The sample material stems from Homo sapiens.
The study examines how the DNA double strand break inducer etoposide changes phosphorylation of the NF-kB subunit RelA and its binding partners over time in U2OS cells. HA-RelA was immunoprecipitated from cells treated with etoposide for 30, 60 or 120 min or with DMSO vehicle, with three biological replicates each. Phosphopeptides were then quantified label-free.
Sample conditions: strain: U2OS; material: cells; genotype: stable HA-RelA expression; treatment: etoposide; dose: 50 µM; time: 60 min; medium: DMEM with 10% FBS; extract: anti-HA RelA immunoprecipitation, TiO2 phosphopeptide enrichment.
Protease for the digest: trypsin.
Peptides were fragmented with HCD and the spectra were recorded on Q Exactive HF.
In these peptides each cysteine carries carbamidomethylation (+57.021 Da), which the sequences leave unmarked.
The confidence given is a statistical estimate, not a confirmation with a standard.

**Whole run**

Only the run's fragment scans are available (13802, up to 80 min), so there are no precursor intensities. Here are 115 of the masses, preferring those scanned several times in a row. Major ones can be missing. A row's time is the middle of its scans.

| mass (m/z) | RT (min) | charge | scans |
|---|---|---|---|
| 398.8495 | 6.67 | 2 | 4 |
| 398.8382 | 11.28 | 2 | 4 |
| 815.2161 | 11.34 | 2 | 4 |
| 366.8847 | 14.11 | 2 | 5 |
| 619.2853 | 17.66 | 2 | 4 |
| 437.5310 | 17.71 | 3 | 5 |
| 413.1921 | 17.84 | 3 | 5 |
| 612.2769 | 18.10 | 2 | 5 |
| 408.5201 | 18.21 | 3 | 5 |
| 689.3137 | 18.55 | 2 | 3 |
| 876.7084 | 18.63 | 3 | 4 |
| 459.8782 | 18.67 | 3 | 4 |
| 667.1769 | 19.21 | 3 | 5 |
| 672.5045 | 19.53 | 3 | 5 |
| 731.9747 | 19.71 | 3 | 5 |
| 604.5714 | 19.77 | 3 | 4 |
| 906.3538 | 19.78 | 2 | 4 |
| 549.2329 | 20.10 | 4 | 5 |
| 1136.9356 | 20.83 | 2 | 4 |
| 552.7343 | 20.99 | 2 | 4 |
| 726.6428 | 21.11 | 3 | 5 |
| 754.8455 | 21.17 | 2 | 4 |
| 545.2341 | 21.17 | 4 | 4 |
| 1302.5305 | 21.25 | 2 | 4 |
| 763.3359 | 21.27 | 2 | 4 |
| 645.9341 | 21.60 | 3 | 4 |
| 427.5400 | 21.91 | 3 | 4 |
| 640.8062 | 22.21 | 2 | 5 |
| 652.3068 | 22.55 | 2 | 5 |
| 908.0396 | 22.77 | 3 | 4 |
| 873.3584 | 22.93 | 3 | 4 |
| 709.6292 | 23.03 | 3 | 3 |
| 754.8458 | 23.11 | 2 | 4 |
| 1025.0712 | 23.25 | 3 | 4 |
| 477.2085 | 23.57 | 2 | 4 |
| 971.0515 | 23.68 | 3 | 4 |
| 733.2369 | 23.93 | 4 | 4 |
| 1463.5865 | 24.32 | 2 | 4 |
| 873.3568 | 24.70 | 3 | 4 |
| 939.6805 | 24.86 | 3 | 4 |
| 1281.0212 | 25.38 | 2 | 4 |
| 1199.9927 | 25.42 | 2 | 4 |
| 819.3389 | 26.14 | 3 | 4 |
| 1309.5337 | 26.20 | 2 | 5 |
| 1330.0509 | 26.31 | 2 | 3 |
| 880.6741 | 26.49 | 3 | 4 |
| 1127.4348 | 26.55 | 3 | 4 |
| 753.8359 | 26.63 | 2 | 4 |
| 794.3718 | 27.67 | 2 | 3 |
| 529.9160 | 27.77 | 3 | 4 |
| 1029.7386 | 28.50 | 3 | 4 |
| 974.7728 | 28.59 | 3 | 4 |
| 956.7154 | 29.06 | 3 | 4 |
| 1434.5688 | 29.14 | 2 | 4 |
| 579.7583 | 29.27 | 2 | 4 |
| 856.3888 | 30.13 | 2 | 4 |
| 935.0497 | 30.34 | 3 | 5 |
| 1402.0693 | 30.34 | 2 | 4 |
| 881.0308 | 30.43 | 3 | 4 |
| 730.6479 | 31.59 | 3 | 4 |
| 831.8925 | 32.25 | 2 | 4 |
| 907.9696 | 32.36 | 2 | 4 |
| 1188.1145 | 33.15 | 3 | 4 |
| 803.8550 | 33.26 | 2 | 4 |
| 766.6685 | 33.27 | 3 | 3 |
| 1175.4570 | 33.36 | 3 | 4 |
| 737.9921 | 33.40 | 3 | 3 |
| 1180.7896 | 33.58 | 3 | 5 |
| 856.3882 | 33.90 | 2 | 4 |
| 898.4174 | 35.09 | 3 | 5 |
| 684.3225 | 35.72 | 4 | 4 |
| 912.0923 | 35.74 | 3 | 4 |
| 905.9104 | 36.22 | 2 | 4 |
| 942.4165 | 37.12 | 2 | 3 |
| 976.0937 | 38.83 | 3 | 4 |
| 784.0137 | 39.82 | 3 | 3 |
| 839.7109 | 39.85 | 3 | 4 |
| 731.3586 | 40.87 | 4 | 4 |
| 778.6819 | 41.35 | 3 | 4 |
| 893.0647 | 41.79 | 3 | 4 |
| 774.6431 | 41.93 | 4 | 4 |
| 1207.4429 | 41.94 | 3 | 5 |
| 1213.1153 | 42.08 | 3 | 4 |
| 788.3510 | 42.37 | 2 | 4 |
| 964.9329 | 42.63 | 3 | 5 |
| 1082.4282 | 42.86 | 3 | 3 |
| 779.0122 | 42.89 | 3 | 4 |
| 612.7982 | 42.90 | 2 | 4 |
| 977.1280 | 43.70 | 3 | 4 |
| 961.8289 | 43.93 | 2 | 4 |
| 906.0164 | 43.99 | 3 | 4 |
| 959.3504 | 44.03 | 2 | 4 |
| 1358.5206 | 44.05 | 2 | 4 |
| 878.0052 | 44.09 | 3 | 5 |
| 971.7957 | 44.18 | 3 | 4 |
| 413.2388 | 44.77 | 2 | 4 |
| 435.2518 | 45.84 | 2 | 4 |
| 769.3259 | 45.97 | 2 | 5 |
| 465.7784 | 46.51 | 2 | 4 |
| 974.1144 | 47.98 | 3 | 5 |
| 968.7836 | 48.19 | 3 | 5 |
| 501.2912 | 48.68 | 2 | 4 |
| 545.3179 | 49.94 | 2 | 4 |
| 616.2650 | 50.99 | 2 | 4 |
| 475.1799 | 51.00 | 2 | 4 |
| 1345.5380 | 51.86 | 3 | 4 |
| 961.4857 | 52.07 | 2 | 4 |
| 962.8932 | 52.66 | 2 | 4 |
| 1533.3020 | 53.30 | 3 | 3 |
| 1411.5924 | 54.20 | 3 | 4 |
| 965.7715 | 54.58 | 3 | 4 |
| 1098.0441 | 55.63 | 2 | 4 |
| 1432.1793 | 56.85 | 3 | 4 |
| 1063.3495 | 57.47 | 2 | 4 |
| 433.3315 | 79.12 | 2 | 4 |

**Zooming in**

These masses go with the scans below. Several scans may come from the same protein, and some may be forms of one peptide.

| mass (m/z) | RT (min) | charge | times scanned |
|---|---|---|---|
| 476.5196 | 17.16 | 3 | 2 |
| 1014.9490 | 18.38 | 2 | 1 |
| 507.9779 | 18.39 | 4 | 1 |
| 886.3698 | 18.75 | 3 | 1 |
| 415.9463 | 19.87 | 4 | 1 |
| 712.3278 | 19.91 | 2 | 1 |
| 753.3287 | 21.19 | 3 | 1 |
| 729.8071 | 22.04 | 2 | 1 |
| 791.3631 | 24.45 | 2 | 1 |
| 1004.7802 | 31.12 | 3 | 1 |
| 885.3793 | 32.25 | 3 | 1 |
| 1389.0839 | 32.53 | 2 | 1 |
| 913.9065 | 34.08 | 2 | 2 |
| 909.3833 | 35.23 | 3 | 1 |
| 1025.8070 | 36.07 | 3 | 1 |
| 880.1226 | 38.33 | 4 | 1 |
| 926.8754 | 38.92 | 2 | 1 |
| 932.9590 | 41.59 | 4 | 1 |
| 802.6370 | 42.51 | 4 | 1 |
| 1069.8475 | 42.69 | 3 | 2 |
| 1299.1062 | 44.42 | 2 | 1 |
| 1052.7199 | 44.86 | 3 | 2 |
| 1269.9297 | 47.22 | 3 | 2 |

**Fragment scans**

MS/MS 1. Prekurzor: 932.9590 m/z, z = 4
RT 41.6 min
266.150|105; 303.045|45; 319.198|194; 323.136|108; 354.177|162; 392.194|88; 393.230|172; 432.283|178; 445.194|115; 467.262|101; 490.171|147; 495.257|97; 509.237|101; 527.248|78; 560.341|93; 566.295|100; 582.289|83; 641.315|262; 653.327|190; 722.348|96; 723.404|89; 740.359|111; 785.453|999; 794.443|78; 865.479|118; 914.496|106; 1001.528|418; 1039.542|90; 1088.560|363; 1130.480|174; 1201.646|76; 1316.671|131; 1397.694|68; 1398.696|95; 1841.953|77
Candidate peptides: {"LVSPPASAAASSPSSSPS[+79.9663]PQPVSELDLSSEPQQLTAK at M+1": 0.65, "LVSPPASAAASSPSSS[+79.9663]PSPQPVSELDLSSEPQQLTAK at M+1": 0.10}
Source protein: Isoform 2 of Protein LSM14 homolog B (LSM14B, Q9BX40-2) (or a close relative), if the peptide is right
Labelled peaks for the leading candidate:
mz,ion
785.45,y7
1001.53,y9
1088.56,y10
641.32,int. PVSELD
319.20,y3
432.28,y4
393.23,y7^2+
354.18,int. PQQ
490.17,int. PS[+79.9663]PQ
1316.67,y12
865.48,b10
445.19,int. SELD
914.50,y8
266.15,int. PPA
467.26,int. PQQL
495.26,int. PPASAA
1398.70,b16 isotope
560.34,y5
1039.54,b12
723.40,b8
794.44,b9
1841.95,y17
1201.65,y11
1397.69,b16

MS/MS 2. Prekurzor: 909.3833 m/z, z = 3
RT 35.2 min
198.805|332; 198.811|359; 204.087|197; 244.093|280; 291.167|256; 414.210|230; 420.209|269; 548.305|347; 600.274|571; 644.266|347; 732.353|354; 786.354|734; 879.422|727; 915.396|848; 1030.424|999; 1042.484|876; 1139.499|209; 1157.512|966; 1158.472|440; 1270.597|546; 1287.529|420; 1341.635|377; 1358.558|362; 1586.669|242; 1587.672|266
Candidate peptides: {"GRAEGEWEDQEALDYFS[+79.9663]DKESGK": 0.99}
Source protein: Bcl-2-associated transcription factor 1 (BCLAF1, Q9NYF8)
Labelled peaks:
mz,ion
1030.42,b9
1157.51,y10-H3PO4
1042.48,y9-H3PO4
915.40,b8
786.35,b7
879.42,y8-H3PO4
600.27,b6
1270.60,y11-H3PO4
1158.47,b10
1287.53,b11
1341.64,y12-H3PO4
1358.56,b12
732.35,y7-H3PO4
644.27,b11^2+
548.31,y5
244.09,int. DQ
420.21,y4
1587.67,b14 isotope
291.17,y3
1586.67,b14
414.21,b4

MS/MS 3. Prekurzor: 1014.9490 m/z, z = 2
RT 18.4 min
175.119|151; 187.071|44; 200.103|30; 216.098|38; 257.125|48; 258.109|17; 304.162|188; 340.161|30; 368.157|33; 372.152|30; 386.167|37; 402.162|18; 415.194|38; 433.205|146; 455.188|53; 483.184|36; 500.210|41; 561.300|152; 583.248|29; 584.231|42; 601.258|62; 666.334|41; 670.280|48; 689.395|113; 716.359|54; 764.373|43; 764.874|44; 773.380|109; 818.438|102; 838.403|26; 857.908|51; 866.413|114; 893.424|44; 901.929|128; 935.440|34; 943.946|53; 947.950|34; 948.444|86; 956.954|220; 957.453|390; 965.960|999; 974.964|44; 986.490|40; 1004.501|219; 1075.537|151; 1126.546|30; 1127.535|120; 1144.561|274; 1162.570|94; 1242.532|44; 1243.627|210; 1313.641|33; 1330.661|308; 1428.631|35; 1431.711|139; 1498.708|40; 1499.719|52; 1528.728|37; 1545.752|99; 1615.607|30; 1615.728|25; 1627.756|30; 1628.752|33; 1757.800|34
Candidate peptides: {"GAAGENTSVS[+79.9663]AGEEKKEER": 0.90, "GAAGENTS[+79.9663]VSAGEEKKEER": 0.10}
Source protein: Testis-specific Y-encoded-like protein 5 (TSPYL5, Q86VY4)
Labelled peaks for the leading candidate:
mz,ion
965.96,p-H3PO4^2+
1330.66,y12-H3PO4
1144.56,y10-H3PO4
1004.50,y8
1243.63,y11-H3PO4
304.16,y2
561.30,y4
175.12,y1
1075.54,y9
433.21,y3
1431.71,y13-H3PO4
901.93,y17-H3PO4^2+
866.41,y16-H3PO4^2+
689.40,y5
773.38,y14-H3PO4^2+
818.44,y6
1545.75,y14-H3PO4
601.26,b7
716.36,y13-H3PO4^2+
1499.72,b16-H3PO4 isotope
257.13,b4
670.28,b8-H2O
187.07,int. GE
1242.53,y10
584.23,b7-NH3
500.21,b6
1498.71,b16-H3PO4
986.49,y8-H2O
216.10,int. NT
415.19,y3-H2O
386.17,b5
483.18,b6-NH3
1428.63,y12
368.16,b5-H2O
1628.75,b17-H3PO4 isotope
200.10,b3
1627.76,b17-H3PO4
372.15,int. AGEN
583.25,b7-H2O
402.16,int. GENT
258.11,int. AGE

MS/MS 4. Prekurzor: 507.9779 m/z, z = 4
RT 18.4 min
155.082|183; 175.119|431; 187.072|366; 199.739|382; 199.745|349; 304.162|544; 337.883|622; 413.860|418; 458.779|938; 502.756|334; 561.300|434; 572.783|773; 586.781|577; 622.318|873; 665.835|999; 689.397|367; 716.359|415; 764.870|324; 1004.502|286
The same neutral mass as scan 3, at another charge and at about the same time. Shared peaks include that scan's y1, y2, y4, y5 and y8.
Candidate peptides: {"GAAGENTSVS[+79.9663]AGEEKKEER": 0.99}
Source protein: Testis-specific Y-encoded-like protein 5 (TSPYL5, Q86VY4)
Labelled peaks:
mz,ion
665.84,y12-H3PO4^2+
622.32,y11-H3PO4^2+
572.78,y10-H3PO4^2+
304.16,y2
561.30,y4
175.12,y1
716.36,y13-H3PO4^2+
689.40,y5
187.07,int. GE
502.76,y8^2+
1004.50,y8

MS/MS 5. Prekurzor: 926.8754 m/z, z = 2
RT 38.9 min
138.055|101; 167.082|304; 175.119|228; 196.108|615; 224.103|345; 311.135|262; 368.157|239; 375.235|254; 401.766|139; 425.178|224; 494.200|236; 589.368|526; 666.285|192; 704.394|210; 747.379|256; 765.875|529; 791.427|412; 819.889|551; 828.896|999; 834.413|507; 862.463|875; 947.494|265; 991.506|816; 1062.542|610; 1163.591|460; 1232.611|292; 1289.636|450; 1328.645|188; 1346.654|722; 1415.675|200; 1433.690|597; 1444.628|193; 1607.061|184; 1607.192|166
Candidate peptides: {"GS[+79.9663]PSGGS[+79.9663]TAEASDTLSIR": 0.98}
Source protein: NHS-like protein 3 (NHSL3, Q9P206)
Labelled peaks:
mz,ion
862.46,y8
991.51,y9
1346.65,y14-H3PO4
1062.54,y10
1433.69,y15-H3PO4
765.88,y16-H3PO4^2+
589.37,y5
1163.59,y11
1289.64,y13-H3PO4
791.43,y7
224.10,b3-H3PO4
1232.61,y12-H3PO4
311.14,b4-H3PO4
375.24,y3
368.16,b5-H3PO4
175.12,y1
425.18,b6-H3PO4
704.39,y6
1444.63,y14

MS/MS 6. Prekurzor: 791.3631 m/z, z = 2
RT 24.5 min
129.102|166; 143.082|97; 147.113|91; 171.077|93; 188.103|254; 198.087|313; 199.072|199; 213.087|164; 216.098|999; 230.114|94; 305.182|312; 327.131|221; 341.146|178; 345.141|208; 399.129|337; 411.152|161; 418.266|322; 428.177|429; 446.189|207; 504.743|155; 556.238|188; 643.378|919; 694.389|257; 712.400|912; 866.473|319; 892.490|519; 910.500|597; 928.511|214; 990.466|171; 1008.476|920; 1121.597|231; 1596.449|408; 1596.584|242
Candidate peptides: {"NTETQPTS[+79.9663]PQLGTK": 0.98}
Source protein: Isoform 2 of Bromodomain-containing protein 1 (BRD1, O95696-2)
Labelled peaks:
mz,ion
216.10,b2
1008.48,y9
643.38,y6
712.40,y7-H3PO4
910.50,y9-H3PO4
428.18,b4-H2O
418.27,y4
198.09,b2-H2O
305.18,y3
188.10,a2
327.13,b3-H2O
345.14,b3
446.19,b4
199.07,b2-NH3
556.24,b5-H2O
990.47,y9-H2O
129.10,y1-H2O
504.74,y9^2+
230.11,int. TQ
147.11,y1

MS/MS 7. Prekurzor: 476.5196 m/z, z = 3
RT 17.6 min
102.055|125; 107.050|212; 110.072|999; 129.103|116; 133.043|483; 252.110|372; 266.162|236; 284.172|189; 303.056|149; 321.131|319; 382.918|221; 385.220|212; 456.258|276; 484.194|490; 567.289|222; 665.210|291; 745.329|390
Candidate peptides: {"HNS[+79.9663]YTCEATHK": 0.98}
Labelled peaks:
mz,ion
110.07,imm. H
484.19,b4-H3PO4
133.04,imm. C(cam)
745.33,y6
252.11,b2
321.13,b3-H3PO4
665.21,b5-H2O
456.26,y4
266.16,y2-H2O
567.29,y5-H2O
385.22,y3
284.17,y2
102.06,imm. E
129.10,y1-H2O

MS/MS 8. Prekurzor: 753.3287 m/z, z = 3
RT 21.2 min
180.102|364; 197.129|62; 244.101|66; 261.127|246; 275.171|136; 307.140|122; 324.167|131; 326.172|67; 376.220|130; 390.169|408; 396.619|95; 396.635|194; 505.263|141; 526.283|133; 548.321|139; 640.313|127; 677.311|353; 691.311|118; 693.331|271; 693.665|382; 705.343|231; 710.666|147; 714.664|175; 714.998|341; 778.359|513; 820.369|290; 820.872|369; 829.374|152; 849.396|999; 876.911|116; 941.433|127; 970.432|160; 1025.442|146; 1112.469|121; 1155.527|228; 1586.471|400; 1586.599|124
Candidate peptides: {"LM[+15.9949]ELHGEGSSS[+79.9663]GKATGDETGAK": 0.50, "LM[+15.9949]ELHGEGSS[+79.9663]SGKATGDETGAK": 0.40, "LM[+15.9949]ELHGEGS[+79.9663]SSGKATGDETGAK": 0.05}
Source protein: Small ribosomal subunit protein eS1 (RPS3A, P61247)
Labelled peaks for the leading candidate:
mz,ion
849.40,y9
778.36,y8
390.17,b3
180.10,y4-NH3^2+
677.31,y7
261.13,b2
970.43,b9
829.37,y18-H3PO4^2+
505.26,y5
275.17,y3
376.22,y4
640.31,b5
326.17,b3-CH4SO
197.13,b2-CH4SO

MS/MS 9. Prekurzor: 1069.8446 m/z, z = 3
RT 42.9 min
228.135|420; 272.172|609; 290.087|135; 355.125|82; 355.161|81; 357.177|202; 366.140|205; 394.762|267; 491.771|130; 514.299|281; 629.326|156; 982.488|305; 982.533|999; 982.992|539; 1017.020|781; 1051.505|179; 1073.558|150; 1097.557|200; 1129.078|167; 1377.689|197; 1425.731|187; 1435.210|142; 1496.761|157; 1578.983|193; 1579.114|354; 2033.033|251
Candidate peptides: {"NLESSTGFQIPS[+79.9663]QELASQIDPQKDIEPR": 0.90}
Source protein: Zinc finger protein 281 (ZNF281, Q9Y2X9)
Labelled peaks:
mz,ion
982.53,y8
1017.02,y18-H3PO4^2+
272.17,y2
228.14,b2
514.30,y4
2033.03,y18-H3PO4
357.18,b3
1097.56,y9
1425.73,y12
1496.76,y13
629.33,y5
1073.56,y19-H3PO4^2+
491.77,y8^2+

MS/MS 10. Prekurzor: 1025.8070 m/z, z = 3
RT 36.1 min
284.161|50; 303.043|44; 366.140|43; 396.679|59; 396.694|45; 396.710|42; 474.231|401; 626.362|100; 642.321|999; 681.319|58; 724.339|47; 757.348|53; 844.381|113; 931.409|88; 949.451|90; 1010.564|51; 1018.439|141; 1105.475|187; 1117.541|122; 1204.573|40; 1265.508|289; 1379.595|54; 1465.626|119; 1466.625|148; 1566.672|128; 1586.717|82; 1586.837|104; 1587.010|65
Candidate peptides: {"VTSLRS[+79.9663]PGASVSSSLTSLCSSSSDPAPSDR": 0.65, "VTS[+79.9663]LRSPGASVSSSLTSLCSSSSDPAPSDR": 0.15, "VT[+79.9663]SLRSPGASVSSSLTSLCSSSSDPAPSDR": 0.05}
Source protein: NHS-like protein 3 (NHSL3, Q9P206)
Labelled peaks for the leading candidate:
mz,ion
642.32,y6
474.23,y4
1265.51,y12
1105.48,y11
1466.63,y14 isotope
1018.44,y10
1566.67,y15
1117.54,b11-H2O
1465.63,y14
844.38,y8
626.36,b6-H3PO4
949.45,b9
931.41,y9
757.35,y7
724.34,b6
1204.57,b12-H2O

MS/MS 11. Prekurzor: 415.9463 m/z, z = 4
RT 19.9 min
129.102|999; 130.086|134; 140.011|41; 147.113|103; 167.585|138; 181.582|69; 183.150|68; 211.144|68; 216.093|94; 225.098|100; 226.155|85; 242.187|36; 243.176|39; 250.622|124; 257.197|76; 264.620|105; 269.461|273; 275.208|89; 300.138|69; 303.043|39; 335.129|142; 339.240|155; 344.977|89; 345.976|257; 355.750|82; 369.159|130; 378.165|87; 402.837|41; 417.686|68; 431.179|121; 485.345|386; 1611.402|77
Candidate peptides: {"HSHS[+79.9663]PASS[+79.9663]PKPLKK": 0.75, "HSHS[+79.9663]PAS[+79.9663]SPKPLKK": 0.25}
Source protein: Junctophilin-1 (JPH1, Q9HDC5)
Labelled peaks for the leading candidate:
mz,ion
129.10,y1-H2O
485.35,y4
339.24,int. KPL
130.09,y1-NH3
431.18,b4-H3PO4
264.62,b5-H3PO4^2+
147.11,y1
225.10,b2
216.09,b4-H3PO4^2+
275.21,y2
355.75,y6^2+
257.20,y2-H2O
300.14,b6-H3PO4^2+
181.58,b3^2+
243.18,y4^2+

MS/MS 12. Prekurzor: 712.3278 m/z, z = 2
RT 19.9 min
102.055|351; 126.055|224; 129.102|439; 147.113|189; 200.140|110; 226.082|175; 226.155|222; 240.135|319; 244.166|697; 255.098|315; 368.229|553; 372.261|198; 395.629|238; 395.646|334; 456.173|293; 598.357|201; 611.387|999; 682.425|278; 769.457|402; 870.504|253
Candidate peptides: {"[+42.0106]-TENS[+79.9663]TSAPAAKPK": 0.50, "[+42.0106]-T[+79.9663]ENSTSAPAAKPK": 0.45}
Source protein: Histone H1.0 (H1-0, P07305)
Labelled peaks for the leading candidate:
mz,ion
611.39,y6
244.17,y2
368.23,int. PAAK
129.10,y1-H2O
769.46,y8
102.06,imm. E
240.14,int. APA
255.10,b2-H2O
456.17,b4-H3PO4
682.43,y7
870.50,y9
226.16,y2-H2O
372.26,y3
147.11,y1
200.14,int. AK

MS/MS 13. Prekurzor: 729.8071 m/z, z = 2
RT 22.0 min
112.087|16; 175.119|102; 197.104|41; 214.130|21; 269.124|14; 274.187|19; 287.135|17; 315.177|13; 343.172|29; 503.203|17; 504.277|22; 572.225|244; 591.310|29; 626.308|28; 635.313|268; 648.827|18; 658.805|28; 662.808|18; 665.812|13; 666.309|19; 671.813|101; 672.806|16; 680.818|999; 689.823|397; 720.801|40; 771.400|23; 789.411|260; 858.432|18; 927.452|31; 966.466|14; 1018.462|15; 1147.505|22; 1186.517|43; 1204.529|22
Candidate peptides: {"GRECS[+79.9663]PTSSLER": 0.99}
Source protein: PHD and RING finger domain-containing protein 1 (PHRF1, Q9P1Y6)
Labelled peaks:
mz,ion
680.82,p-H3PO4^2+
789.41,y7
572.23,b5-H3PO4
175.12,y1
1186.52,b11-H3PO4
197.10,b2-NH3
720.80,p-H2O^2+
591.31,y5
343.17,b3
771.40,y7-H2O
1147.51,y10-H3PO4
504.28,y4
214.13,b2
858.43,y8-H3PO4
503.20,b4
287.14,y2-NH3
112.09,imm. R-NH3
1018.46,y9-H3PO4
315.18,a3

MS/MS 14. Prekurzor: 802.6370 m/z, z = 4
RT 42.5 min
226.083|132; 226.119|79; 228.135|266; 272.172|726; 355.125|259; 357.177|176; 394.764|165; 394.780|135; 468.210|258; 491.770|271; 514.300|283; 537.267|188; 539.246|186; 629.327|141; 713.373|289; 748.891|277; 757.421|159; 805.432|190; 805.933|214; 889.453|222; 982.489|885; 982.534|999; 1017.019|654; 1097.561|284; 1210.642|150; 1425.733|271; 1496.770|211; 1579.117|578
The same neutral mass as scan 9, in a different charge state and at about the same time. The peaks in common include that scan's y2, y4, y5, y8, y8^2+, y9, y12 and y13.
Candidate peptides: {"NLESSTGFQIPS[+79.9663]QELASQIDPQKDIEPR": 0.85}
Source protein: Zinc finger protein 281 (ZNF281, Q9Y2X9)
Labelled peaks:
mz,ion
982.53,y8
272.17,y2
1017.02,y18-H3PO4^2+
713.37,y12^2+
1097.56,y9
514.30,y4
748.89,y13^2+
1425.73,y12
491.77,y8^2+
228.14,b2
805.93,y14^2+ isotope
1496.77,y13
805.43,y14^2+
357.18,b3
757.42,y6
1210.64,y10
629.33,y5
226.12,int. PQ

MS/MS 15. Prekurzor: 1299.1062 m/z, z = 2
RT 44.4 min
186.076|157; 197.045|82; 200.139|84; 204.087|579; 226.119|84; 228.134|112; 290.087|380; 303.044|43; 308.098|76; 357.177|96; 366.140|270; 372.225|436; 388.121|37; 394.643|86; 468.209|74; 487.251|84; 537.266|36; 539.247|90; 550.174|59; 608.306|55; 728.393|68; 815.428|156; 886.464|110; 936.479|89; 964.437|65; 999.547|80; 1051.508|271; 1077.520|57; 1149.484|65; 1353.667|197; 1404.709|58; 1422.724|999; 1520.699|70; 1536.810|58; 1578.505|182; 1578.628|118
Relative to scan 9, the neutral mass is about 610.31 Da lighter. Recurring here: scan 9's b2 and b3. Shifted by that mass: that scan's y8 to 372.23 (y3 here), y9 to 487.25 (y4 here), y12 to 815.43 (y7 here), y13 to 886.46 (y8 here).
Candidate peptides: {"NLESSTGFQIPS[+79.9663]QELASQIDPQK": 0.90}
Source protein: Zinc finger protein 281 (ZNF281, Q9Y2X9)
Labelled peaks:
mz,ion
1422.72,y13-H3PO4
372.23,y3
815.43,y7
228.13,b2
886.46,y8
357.18,b3
200.14,a2
487.25,y4
226.12,int. PQ
999.55,y9
1520.70,y13
728.39,y6
964.44,b9
1077.52,b10

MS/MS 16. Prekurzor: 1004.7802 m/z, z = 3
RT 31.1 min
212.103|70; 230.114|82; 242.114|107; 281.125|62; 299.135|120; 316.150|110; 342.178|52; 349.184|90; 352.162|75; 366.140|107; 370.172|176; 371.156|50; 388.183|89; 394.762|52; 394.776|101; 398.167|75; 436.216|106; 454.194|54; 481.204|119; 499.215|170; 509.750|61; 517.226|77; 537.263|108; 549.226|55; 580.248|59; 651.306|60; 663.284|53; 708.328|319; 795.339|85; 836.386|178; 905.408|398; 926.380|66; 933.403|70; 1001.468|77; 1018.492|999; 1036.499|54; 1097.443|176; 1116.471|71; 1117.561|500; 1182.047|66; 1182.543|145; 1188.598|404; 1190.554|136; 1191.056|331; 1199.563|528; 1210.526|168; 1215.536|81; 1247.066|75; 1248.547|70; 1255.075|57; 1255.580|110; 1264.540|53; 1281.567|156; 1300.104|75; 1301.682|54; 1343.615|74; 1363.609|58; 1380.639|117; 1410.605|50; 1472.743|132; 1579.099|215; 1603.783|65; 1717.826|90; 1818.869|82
Candidate peptides: {"GATSAEPGSSNHTNMGNLAVLS[+79.9663]QGNTSSSR": 0.99}
Source protein: Zinc finger protein 281 (ZNF281, Q9Y2X9)
Labelled peaks:
mz,ion
1018.49,y10-H3PO4
1199.56,y24-H3PO4^2+
1117.56,y11-H3PO4
1188.60,y12-H3PO4
905.41,y9-H3PO4
708.33,y7
836.39,y8
370.17,b5-H2O
499.22,b6-H2O
1472.74,y15-H3PO4
299.14,b4-H2O
537.26,y5
242.11,int. PGS
436.22,y4
1717.83,y17-H3PO4
349.18,y3
388.18,b5
230.11,b3
1818.87,y18-H3PO4
1215.54,y11
517.23,b6
1116.47,y10
1248.55,y24^2+
212.10,b3-H2O
1603.78,y16-H3PO4
509.75,y10-H3PO4^2+
651.31,y6
580.25,int. PGSSNH
1301.68,y13-H3PO4
1410.61,b29-H2O^2+
371.16,int. EPGS

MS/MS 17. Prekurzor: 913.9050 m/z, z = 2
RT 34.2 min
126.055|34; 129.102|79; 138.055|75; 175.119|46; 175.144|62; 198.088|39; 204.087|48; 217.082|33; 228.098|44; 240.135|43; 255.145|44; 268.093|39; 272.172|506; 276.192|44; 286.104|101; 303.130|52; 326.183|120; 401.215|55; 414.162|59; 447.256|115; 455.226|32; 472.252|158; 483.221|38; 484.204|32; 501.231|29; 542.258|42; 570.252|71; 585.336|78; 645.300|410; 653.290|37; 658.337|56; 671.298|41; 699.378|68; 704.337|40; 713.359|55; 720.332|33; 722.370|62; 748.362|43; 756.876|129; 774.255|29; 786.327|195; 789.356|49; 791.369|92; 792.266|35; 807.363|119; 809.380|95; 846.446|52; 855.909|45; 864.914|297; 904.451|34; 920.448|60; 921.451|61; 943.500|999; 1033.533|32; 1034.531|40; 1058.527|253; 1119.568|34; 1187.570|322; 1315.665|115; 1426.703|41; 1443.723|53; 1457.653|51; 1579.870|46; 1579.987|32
Candidate peptides: {"SES[+79.9663]QKEDPFNIAEPR": 0.98}
Source protein: Zinc finger protein 281 (ZNF281, Q9Y2X9)
Labelled peaks:
mz,ion
943.50,y8
272.17,y2
1187.57,y10
864.91,p-H3PO4^2+
1058.53,y9
786.33,b7-H3PO4
472.25,y4
756.88,y13-H3PO4^2+
1315.67,y11
286.10,b3-H3PO4
585.34,y5
699.38,y6
722.37,y12^2+
414.16,b4-H3PO4
658.34,y11^2+
713.36,y12-H2O^2+
401.22,y3
1443.72,y12
846.45,y7
1457.65,b13-H3PO4
175.12,y1
255.15,y2-NH3
542.26,b5-H3PO4
671.30,b6-H3PO4
1426.70,y12-NH3
217.08,b2
455.23,y4-NH3
501.23,int. QKED

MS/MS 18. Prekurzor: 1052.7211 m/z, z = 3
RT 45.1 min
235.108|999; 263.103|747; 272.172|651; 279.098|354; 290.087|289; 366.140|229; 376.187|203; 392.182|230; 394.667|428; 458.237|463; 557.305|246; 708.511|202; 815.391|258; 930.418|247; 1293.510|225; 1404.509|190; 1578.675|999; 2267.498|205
Candidate peptides: {"DFLSGPDYDHVTGS[+79.9663]DS[+79.9663]EDEDEEVGEPR": 0.20, "DFLS[+79.9663]GPDYDHVTGSDS[+79.9663]EDEDEEVGEPR": 0.10, "DFLSGPDYDHVT[+79.9663]GSDS[+79.9663]EDEDEEVGEPR": 0.10, "DFLSGPDY[+79.9663]DHVTGSDS[+79.9663]EDEDEEVGEPR": 0.10}
Source protein: Rho GTPase-activating protein SYDE1 (SYDE1, Q6ZW31), if the peptide is right
Labelled peaks for the leading candidate:
mz,ion
235.11,a2
263.10,b2
272.17,y2
458.24,y4
279.10,int. DY
815.39,y7
930.42,y8
557.31,y5
376.19,b3

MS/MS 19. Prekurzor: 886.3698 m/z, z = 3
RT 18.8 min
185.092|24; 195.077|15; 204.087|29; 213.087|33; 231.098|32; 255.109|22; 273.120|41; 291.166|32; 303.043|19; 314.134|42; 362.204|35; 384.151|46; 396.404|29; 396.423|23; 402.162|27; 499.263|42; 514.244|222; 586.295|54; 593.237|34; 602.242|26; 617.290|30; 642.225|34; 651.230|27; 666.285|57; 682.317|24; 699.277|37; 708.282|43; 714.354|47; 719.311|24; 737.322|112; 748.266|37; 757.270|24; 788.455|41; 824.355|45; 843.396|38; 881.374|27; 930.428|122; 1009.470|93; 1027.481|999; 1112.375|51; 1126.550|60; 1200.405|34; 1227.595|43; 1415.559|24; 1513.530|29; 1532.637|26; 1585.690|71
Candidate peptides: {"GNTESKT[+79.9663]DGDDTETVPSEQSHASGK": 0.80, "GNTES[+79.9663]KTDGDDTETVPSEQSHASGK": 0.15}
Source protein: Ribosome quality control complex subunit TCF25 (TCF25, Q9BQ70)
Labelled peaks for the leading candidate:
mz,ion
1027.48,y10
514.24,y10^2+
930.43,y9
1009.47,y10-H2O
1126.55,y11
666.29,int. PSEQSH
586.30,y6
714.35,y7
384.15,b4-H2O
1227.60,y12
499.26,y5
314.13,int. PSE
273.12,b3
843.40,y8
362.20,y4
642.23,b12-H2O^2+
1200.41,b11
213.09,int. TE-H2O
291.17,y3
231.10,int. TE
617.29,b6
1513.53,b14-H2O
402.16,b4
651.23,b12^2+
602.24,b12-H3PO4^2+
1532.64,b15-H3PO4
185.09,int. PS
757.27,b14-H2O^2+
255.11,b3-H2O

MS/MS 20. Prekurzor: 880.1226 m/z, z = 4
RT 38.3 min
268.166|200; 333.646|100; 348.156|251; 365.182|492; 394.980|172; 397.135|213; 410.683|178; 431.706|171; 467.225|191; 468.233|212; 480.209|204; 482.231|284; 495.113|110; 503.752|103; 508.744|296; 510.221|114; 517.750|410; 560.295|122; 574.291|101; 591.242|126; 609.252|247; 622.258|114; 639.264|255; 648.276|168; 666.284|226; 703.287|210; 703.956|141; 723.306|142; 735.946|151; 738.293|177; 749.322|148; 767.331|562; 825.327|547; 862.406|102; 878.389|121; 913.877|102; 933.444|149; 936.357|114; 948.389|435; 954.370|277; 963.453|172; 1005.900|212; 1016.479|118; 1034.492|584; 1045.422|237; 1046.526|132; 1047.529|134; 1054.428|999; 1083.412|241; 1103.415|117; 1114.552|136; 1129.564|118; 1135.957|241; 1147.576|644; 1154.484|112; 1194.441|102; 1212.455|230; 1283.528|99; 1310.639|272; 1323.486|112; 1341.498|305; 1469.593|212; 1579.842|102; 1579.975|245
Candidate peptides: {"VDGYETDHQDYCEVCQQGGEIILCDTCPR": 0.60}
Source protein: Chromodomain-helicase-DNA-binding protein 4 (CHD4, Q14839) (or a close relative), if the peptide is right
Labelled peaks:
mz,ion
1147.58,y9
1034.49,y8
517.75,y8^2+
508.74,y8-H2O^2+
1045.42,b9
648.28,y5
1016.48,y8-H2O
1129.56,y9-H2O
936.36,b15^2+
574.29,y9^2+

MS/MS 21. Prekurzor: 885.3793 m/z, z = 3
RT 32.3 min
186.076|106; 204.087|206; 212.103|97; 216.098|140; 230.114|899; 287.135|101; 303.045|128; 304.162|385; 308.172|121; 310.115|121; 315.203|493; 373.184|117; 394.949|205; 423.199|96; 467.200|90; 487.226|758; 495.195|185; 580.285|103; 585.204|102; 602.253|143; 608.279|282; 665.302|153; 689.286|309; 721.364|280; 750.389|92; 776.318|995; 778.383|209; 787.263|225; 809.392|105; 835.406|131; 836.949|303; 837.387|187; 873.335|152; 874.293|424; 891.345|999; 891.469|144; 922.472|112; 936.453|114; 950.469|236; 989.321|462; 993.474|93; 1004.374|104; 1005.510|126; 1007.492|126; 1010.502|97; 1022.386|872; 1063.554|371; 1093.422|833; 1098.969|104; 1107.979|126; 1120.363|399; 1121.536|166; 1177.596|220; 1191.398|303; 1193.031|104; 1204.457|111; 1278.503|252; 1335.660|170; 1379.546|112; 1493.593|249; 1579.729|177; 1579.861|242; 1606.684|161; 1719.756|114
Candidate peptides: {"TAGINADGHLINTGQAMDSSDNS[+79.9663]ER": 0.99}
Source protein: Transcription factor Sp3 (SP3, Q02447)
Labelled peaks:
mz,ion
891.35,y8-H3PO4
776.32,y7-H3PO4
230.11,b3
1022.39,y9-H3PO4
1093.42,y10-H3PO4
487.23,y4-H3PO4
989.32,y8
874.29,y7
1120.36,y9
304.16,y2
1063.55,b11
689.29,y6-H3PO4
1191.40,y10
1278.50,y12-H3PO4
1493.59,y14-H3PO4
950.47,b10
787.26,y6
1177.60,b12
837.39,b9
1335.66,b14
1606.68,y15-H3PO4
602.25,y5-H3PO4
216.10,int. NT
310.12,int. DGH
308.17,int. GHL
373.18,y3-H3PO4
1719.76,y16-H3PO4
1379.55,y13-H3PO4
922.47,a10
809.39,a9
585.20,y4
287.14,y2-NH3
212.10,b3-H2O
423.20,int. DGHL

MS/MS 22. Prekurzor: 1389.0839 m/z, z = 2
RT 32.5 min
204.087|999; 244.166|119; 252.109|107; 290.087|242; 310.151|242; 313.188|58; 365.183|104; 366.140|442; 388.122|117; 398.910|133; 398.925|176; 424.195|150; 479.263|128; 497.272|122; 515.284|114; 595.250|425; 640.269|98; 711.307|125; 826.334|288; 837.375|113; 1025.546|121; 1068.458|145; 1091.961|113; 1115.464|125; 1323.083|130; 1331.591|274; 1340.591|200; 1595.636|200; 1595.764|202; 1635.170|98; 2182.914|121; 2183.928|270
Candidate peptides: {"TAHNSEADLEESFNEHELEPSS[+79.9663]PK": 0.80, "TAHNSEADLEESFNEHELEPS[+79.9663]SPK": 0.10}
Source protein: PHD finger protein 6 (PHF6, Q8IWS0)
Labelled peaks for the leading candidate:
mz,ion
595.25,y5
826.33,b8
2183.93,b19 isotope
310.15,b3
424.20,b4
1068.46,b10
711.31,b7
497.27,y5-H3PO4
2182.91,b19
244.17,y2
837.38,y7
1091.96,b19^2+
640.27,b6
313.19,y3-H3PO4

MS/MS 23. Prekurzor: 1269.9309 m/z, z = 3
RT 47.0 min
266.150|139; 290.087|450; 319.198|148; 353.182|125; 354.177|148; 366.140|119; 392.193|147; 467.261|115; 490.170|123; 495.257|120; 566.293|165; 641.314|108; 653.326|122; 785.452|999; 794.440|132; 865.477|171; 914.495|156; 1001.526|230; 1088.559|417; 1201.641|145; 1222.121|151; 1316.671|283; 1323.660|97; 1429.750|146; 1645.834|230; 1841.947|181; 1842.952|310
Candidate peptides: {"LVSPPASAAASS[+79.9663]PSSSPS[+79.9663]PQPVSELDLSSEPQQLTAK": 0.20, "LVSPPASAAASSPSSS[+79.9663]PS[+79.9663]PQPVSELDLSSEPQQLTAK": 0.20, "LVSPPASAAASS[+79.9663]PSSS[+79.9663]PSPQPVSELDLSSEPQQLTAK": 0.15}
Source protein: Isoform 2 of Protein LSM14 homolog B (LSM14B, Q9BX40-2) (or a close relative), if the peptide is right
Labelled peaks for the leading candidate:
mz,ion
785.45,y7
1088.56,y10
1842.95,y17 isotope
1316.67,y12
1645.83,y15
1001.53,y9
1841.95,y17
865.48,b10
914.50,y8
354.18,int. PQQ
319.20,y3
1429.75,y13
1201.64,y11
266.15,int. PPA
794.44,b9
353.18,int. SPPA
490.17,int. PS[+79.9663]PQ
495.26,int. PPASAA
467.26,int. PQQL
641.31,int. PVSELD

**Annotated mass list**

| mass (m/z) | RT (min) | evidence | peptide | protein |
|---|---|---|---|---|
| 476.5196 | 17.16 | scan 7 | HNS[+79.9663]YTCEATHK | - |
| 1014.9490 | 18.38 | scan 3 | GAAGENTSVS[+79.9663]AGEEKKEER (site uncertain) | TSPYL5 |
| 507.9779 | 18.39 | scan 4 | GAAGENTSVS[+79.9663]AGEEKKEER | TSPYL5 |
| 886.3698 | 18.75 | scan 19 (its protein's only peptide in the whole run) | GNTESKT[+79.9663]DGDDTETVPSEQSHASGK (site uncertain) | TCF25 (rests on one peptide) |
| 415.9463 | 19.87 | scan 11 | HSHS[+79.9663]PASS[+79.9663]PKPLKK (site uncertain) | JPH1 |
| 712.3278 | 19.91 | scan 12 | [+42.0106]-TENS[+79.9663]TSAPAAKPK (site uncertain) | H1-0 |
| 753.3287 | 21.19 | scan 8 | LM[+15.9949]ELHGEGSSS[+79.9663]GKATGDETGAK (site uncertain) | RPS3A |
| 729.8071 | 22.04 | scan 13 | GRECS[+79.9663]PTSSLER | PHRF1 |
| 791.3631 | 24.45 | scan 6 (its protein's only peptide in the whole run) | NTETQPTS[+79.9663]PQLGTK | BRD1 (rests on one peptide) |
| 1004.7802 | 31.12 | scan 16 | GATSAEPGSSNHTNMGNLAVLS[+79.9663]QGNTSSSR | ZNF281 |
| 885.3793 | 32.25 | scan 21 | TAGINADGHLINTGQAMDSSDNS[+79.9663]ER | SP3 |
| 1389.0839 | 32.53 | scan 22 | TAHNSEADLEESFNEHELEPSS[+79.9663]PK (site uncertain) | PHF6 |
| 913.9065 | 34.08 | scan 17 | SES[+79.9663]QKEDPFNIAEPR | ZNF281 |
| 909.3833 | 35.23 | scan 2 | GRAEGEWEDQEALDYFS[+79.9663]DKESGK | BCLAF1 |
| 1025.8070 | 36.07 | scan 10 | VTSLRS[+79.9663]PGASVSSSLTSLCSSSSDPAPSDR (site uncertain) | NHSL3 |
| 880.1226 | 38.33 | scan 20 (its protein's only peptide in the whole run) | VDGYETDHQDYCEVCQQGGEIILCDTCPR (uncertain) | CHD4 (or a close relative), if the peptide is right (rests on one peptide) |
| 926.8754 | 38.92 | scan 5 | GS[+79.9663]PSGGS[+79.9663]TAEASDTLSIR | NHSL3 |
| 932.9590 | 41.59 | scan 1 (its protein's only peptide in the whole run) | LVSPPASAAASSPSSSPS[+79.9663]PQPVSELDLSSEPQQLTAK at M+1 (uncertain) | LSM14B (or a close relative), if the peptide is right (rests on one peptide) |
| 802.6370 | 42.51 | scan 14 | NLESSTGFQIPS[+79.9663]QELASQIDPQKDIEPR | ZNF281 |
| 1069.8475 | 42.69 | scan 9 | NLESSTGFQIPS[+79.9663]QELASQIDPQKDIEPR | ZNF281 |
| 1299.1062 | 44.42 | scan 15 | NLESSTGFQIPS[+79.9663]QELASQIDPQK | ZNF281 |
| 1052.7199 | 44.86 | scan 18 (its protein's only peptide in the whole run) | DFLSGPDYDHVTGS[+79.9663]DS[+79.9663]EDEDEEVGEPR (only a guess) | SYDE1, if the peptide is right (rests on one peptide) |
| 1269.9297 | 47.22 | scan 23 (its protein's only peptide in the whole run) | LVSPPASAAASS[+79.9663]PSSSPS[+79.9663]PQPVSELDLSSEPQQLTAK (only a guess) | LSM14B (or a close relative), if the peptide is right (rests on one peptide) |

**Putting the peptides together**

- Scans 5 and 10: 2 peptides of NHS-like protein 3 (NHSL3, Q9P206). These scans cover residues 403-420 and 557-586 of its 1035 residues.
- Scans 9, 14, 15, 16 and 17: 4 peptides of Zinc finger protein 281 (ZNF281, Q9Y2X9). These scans cover residues 374-403, 618-632 and 796-823 of its 895 residues.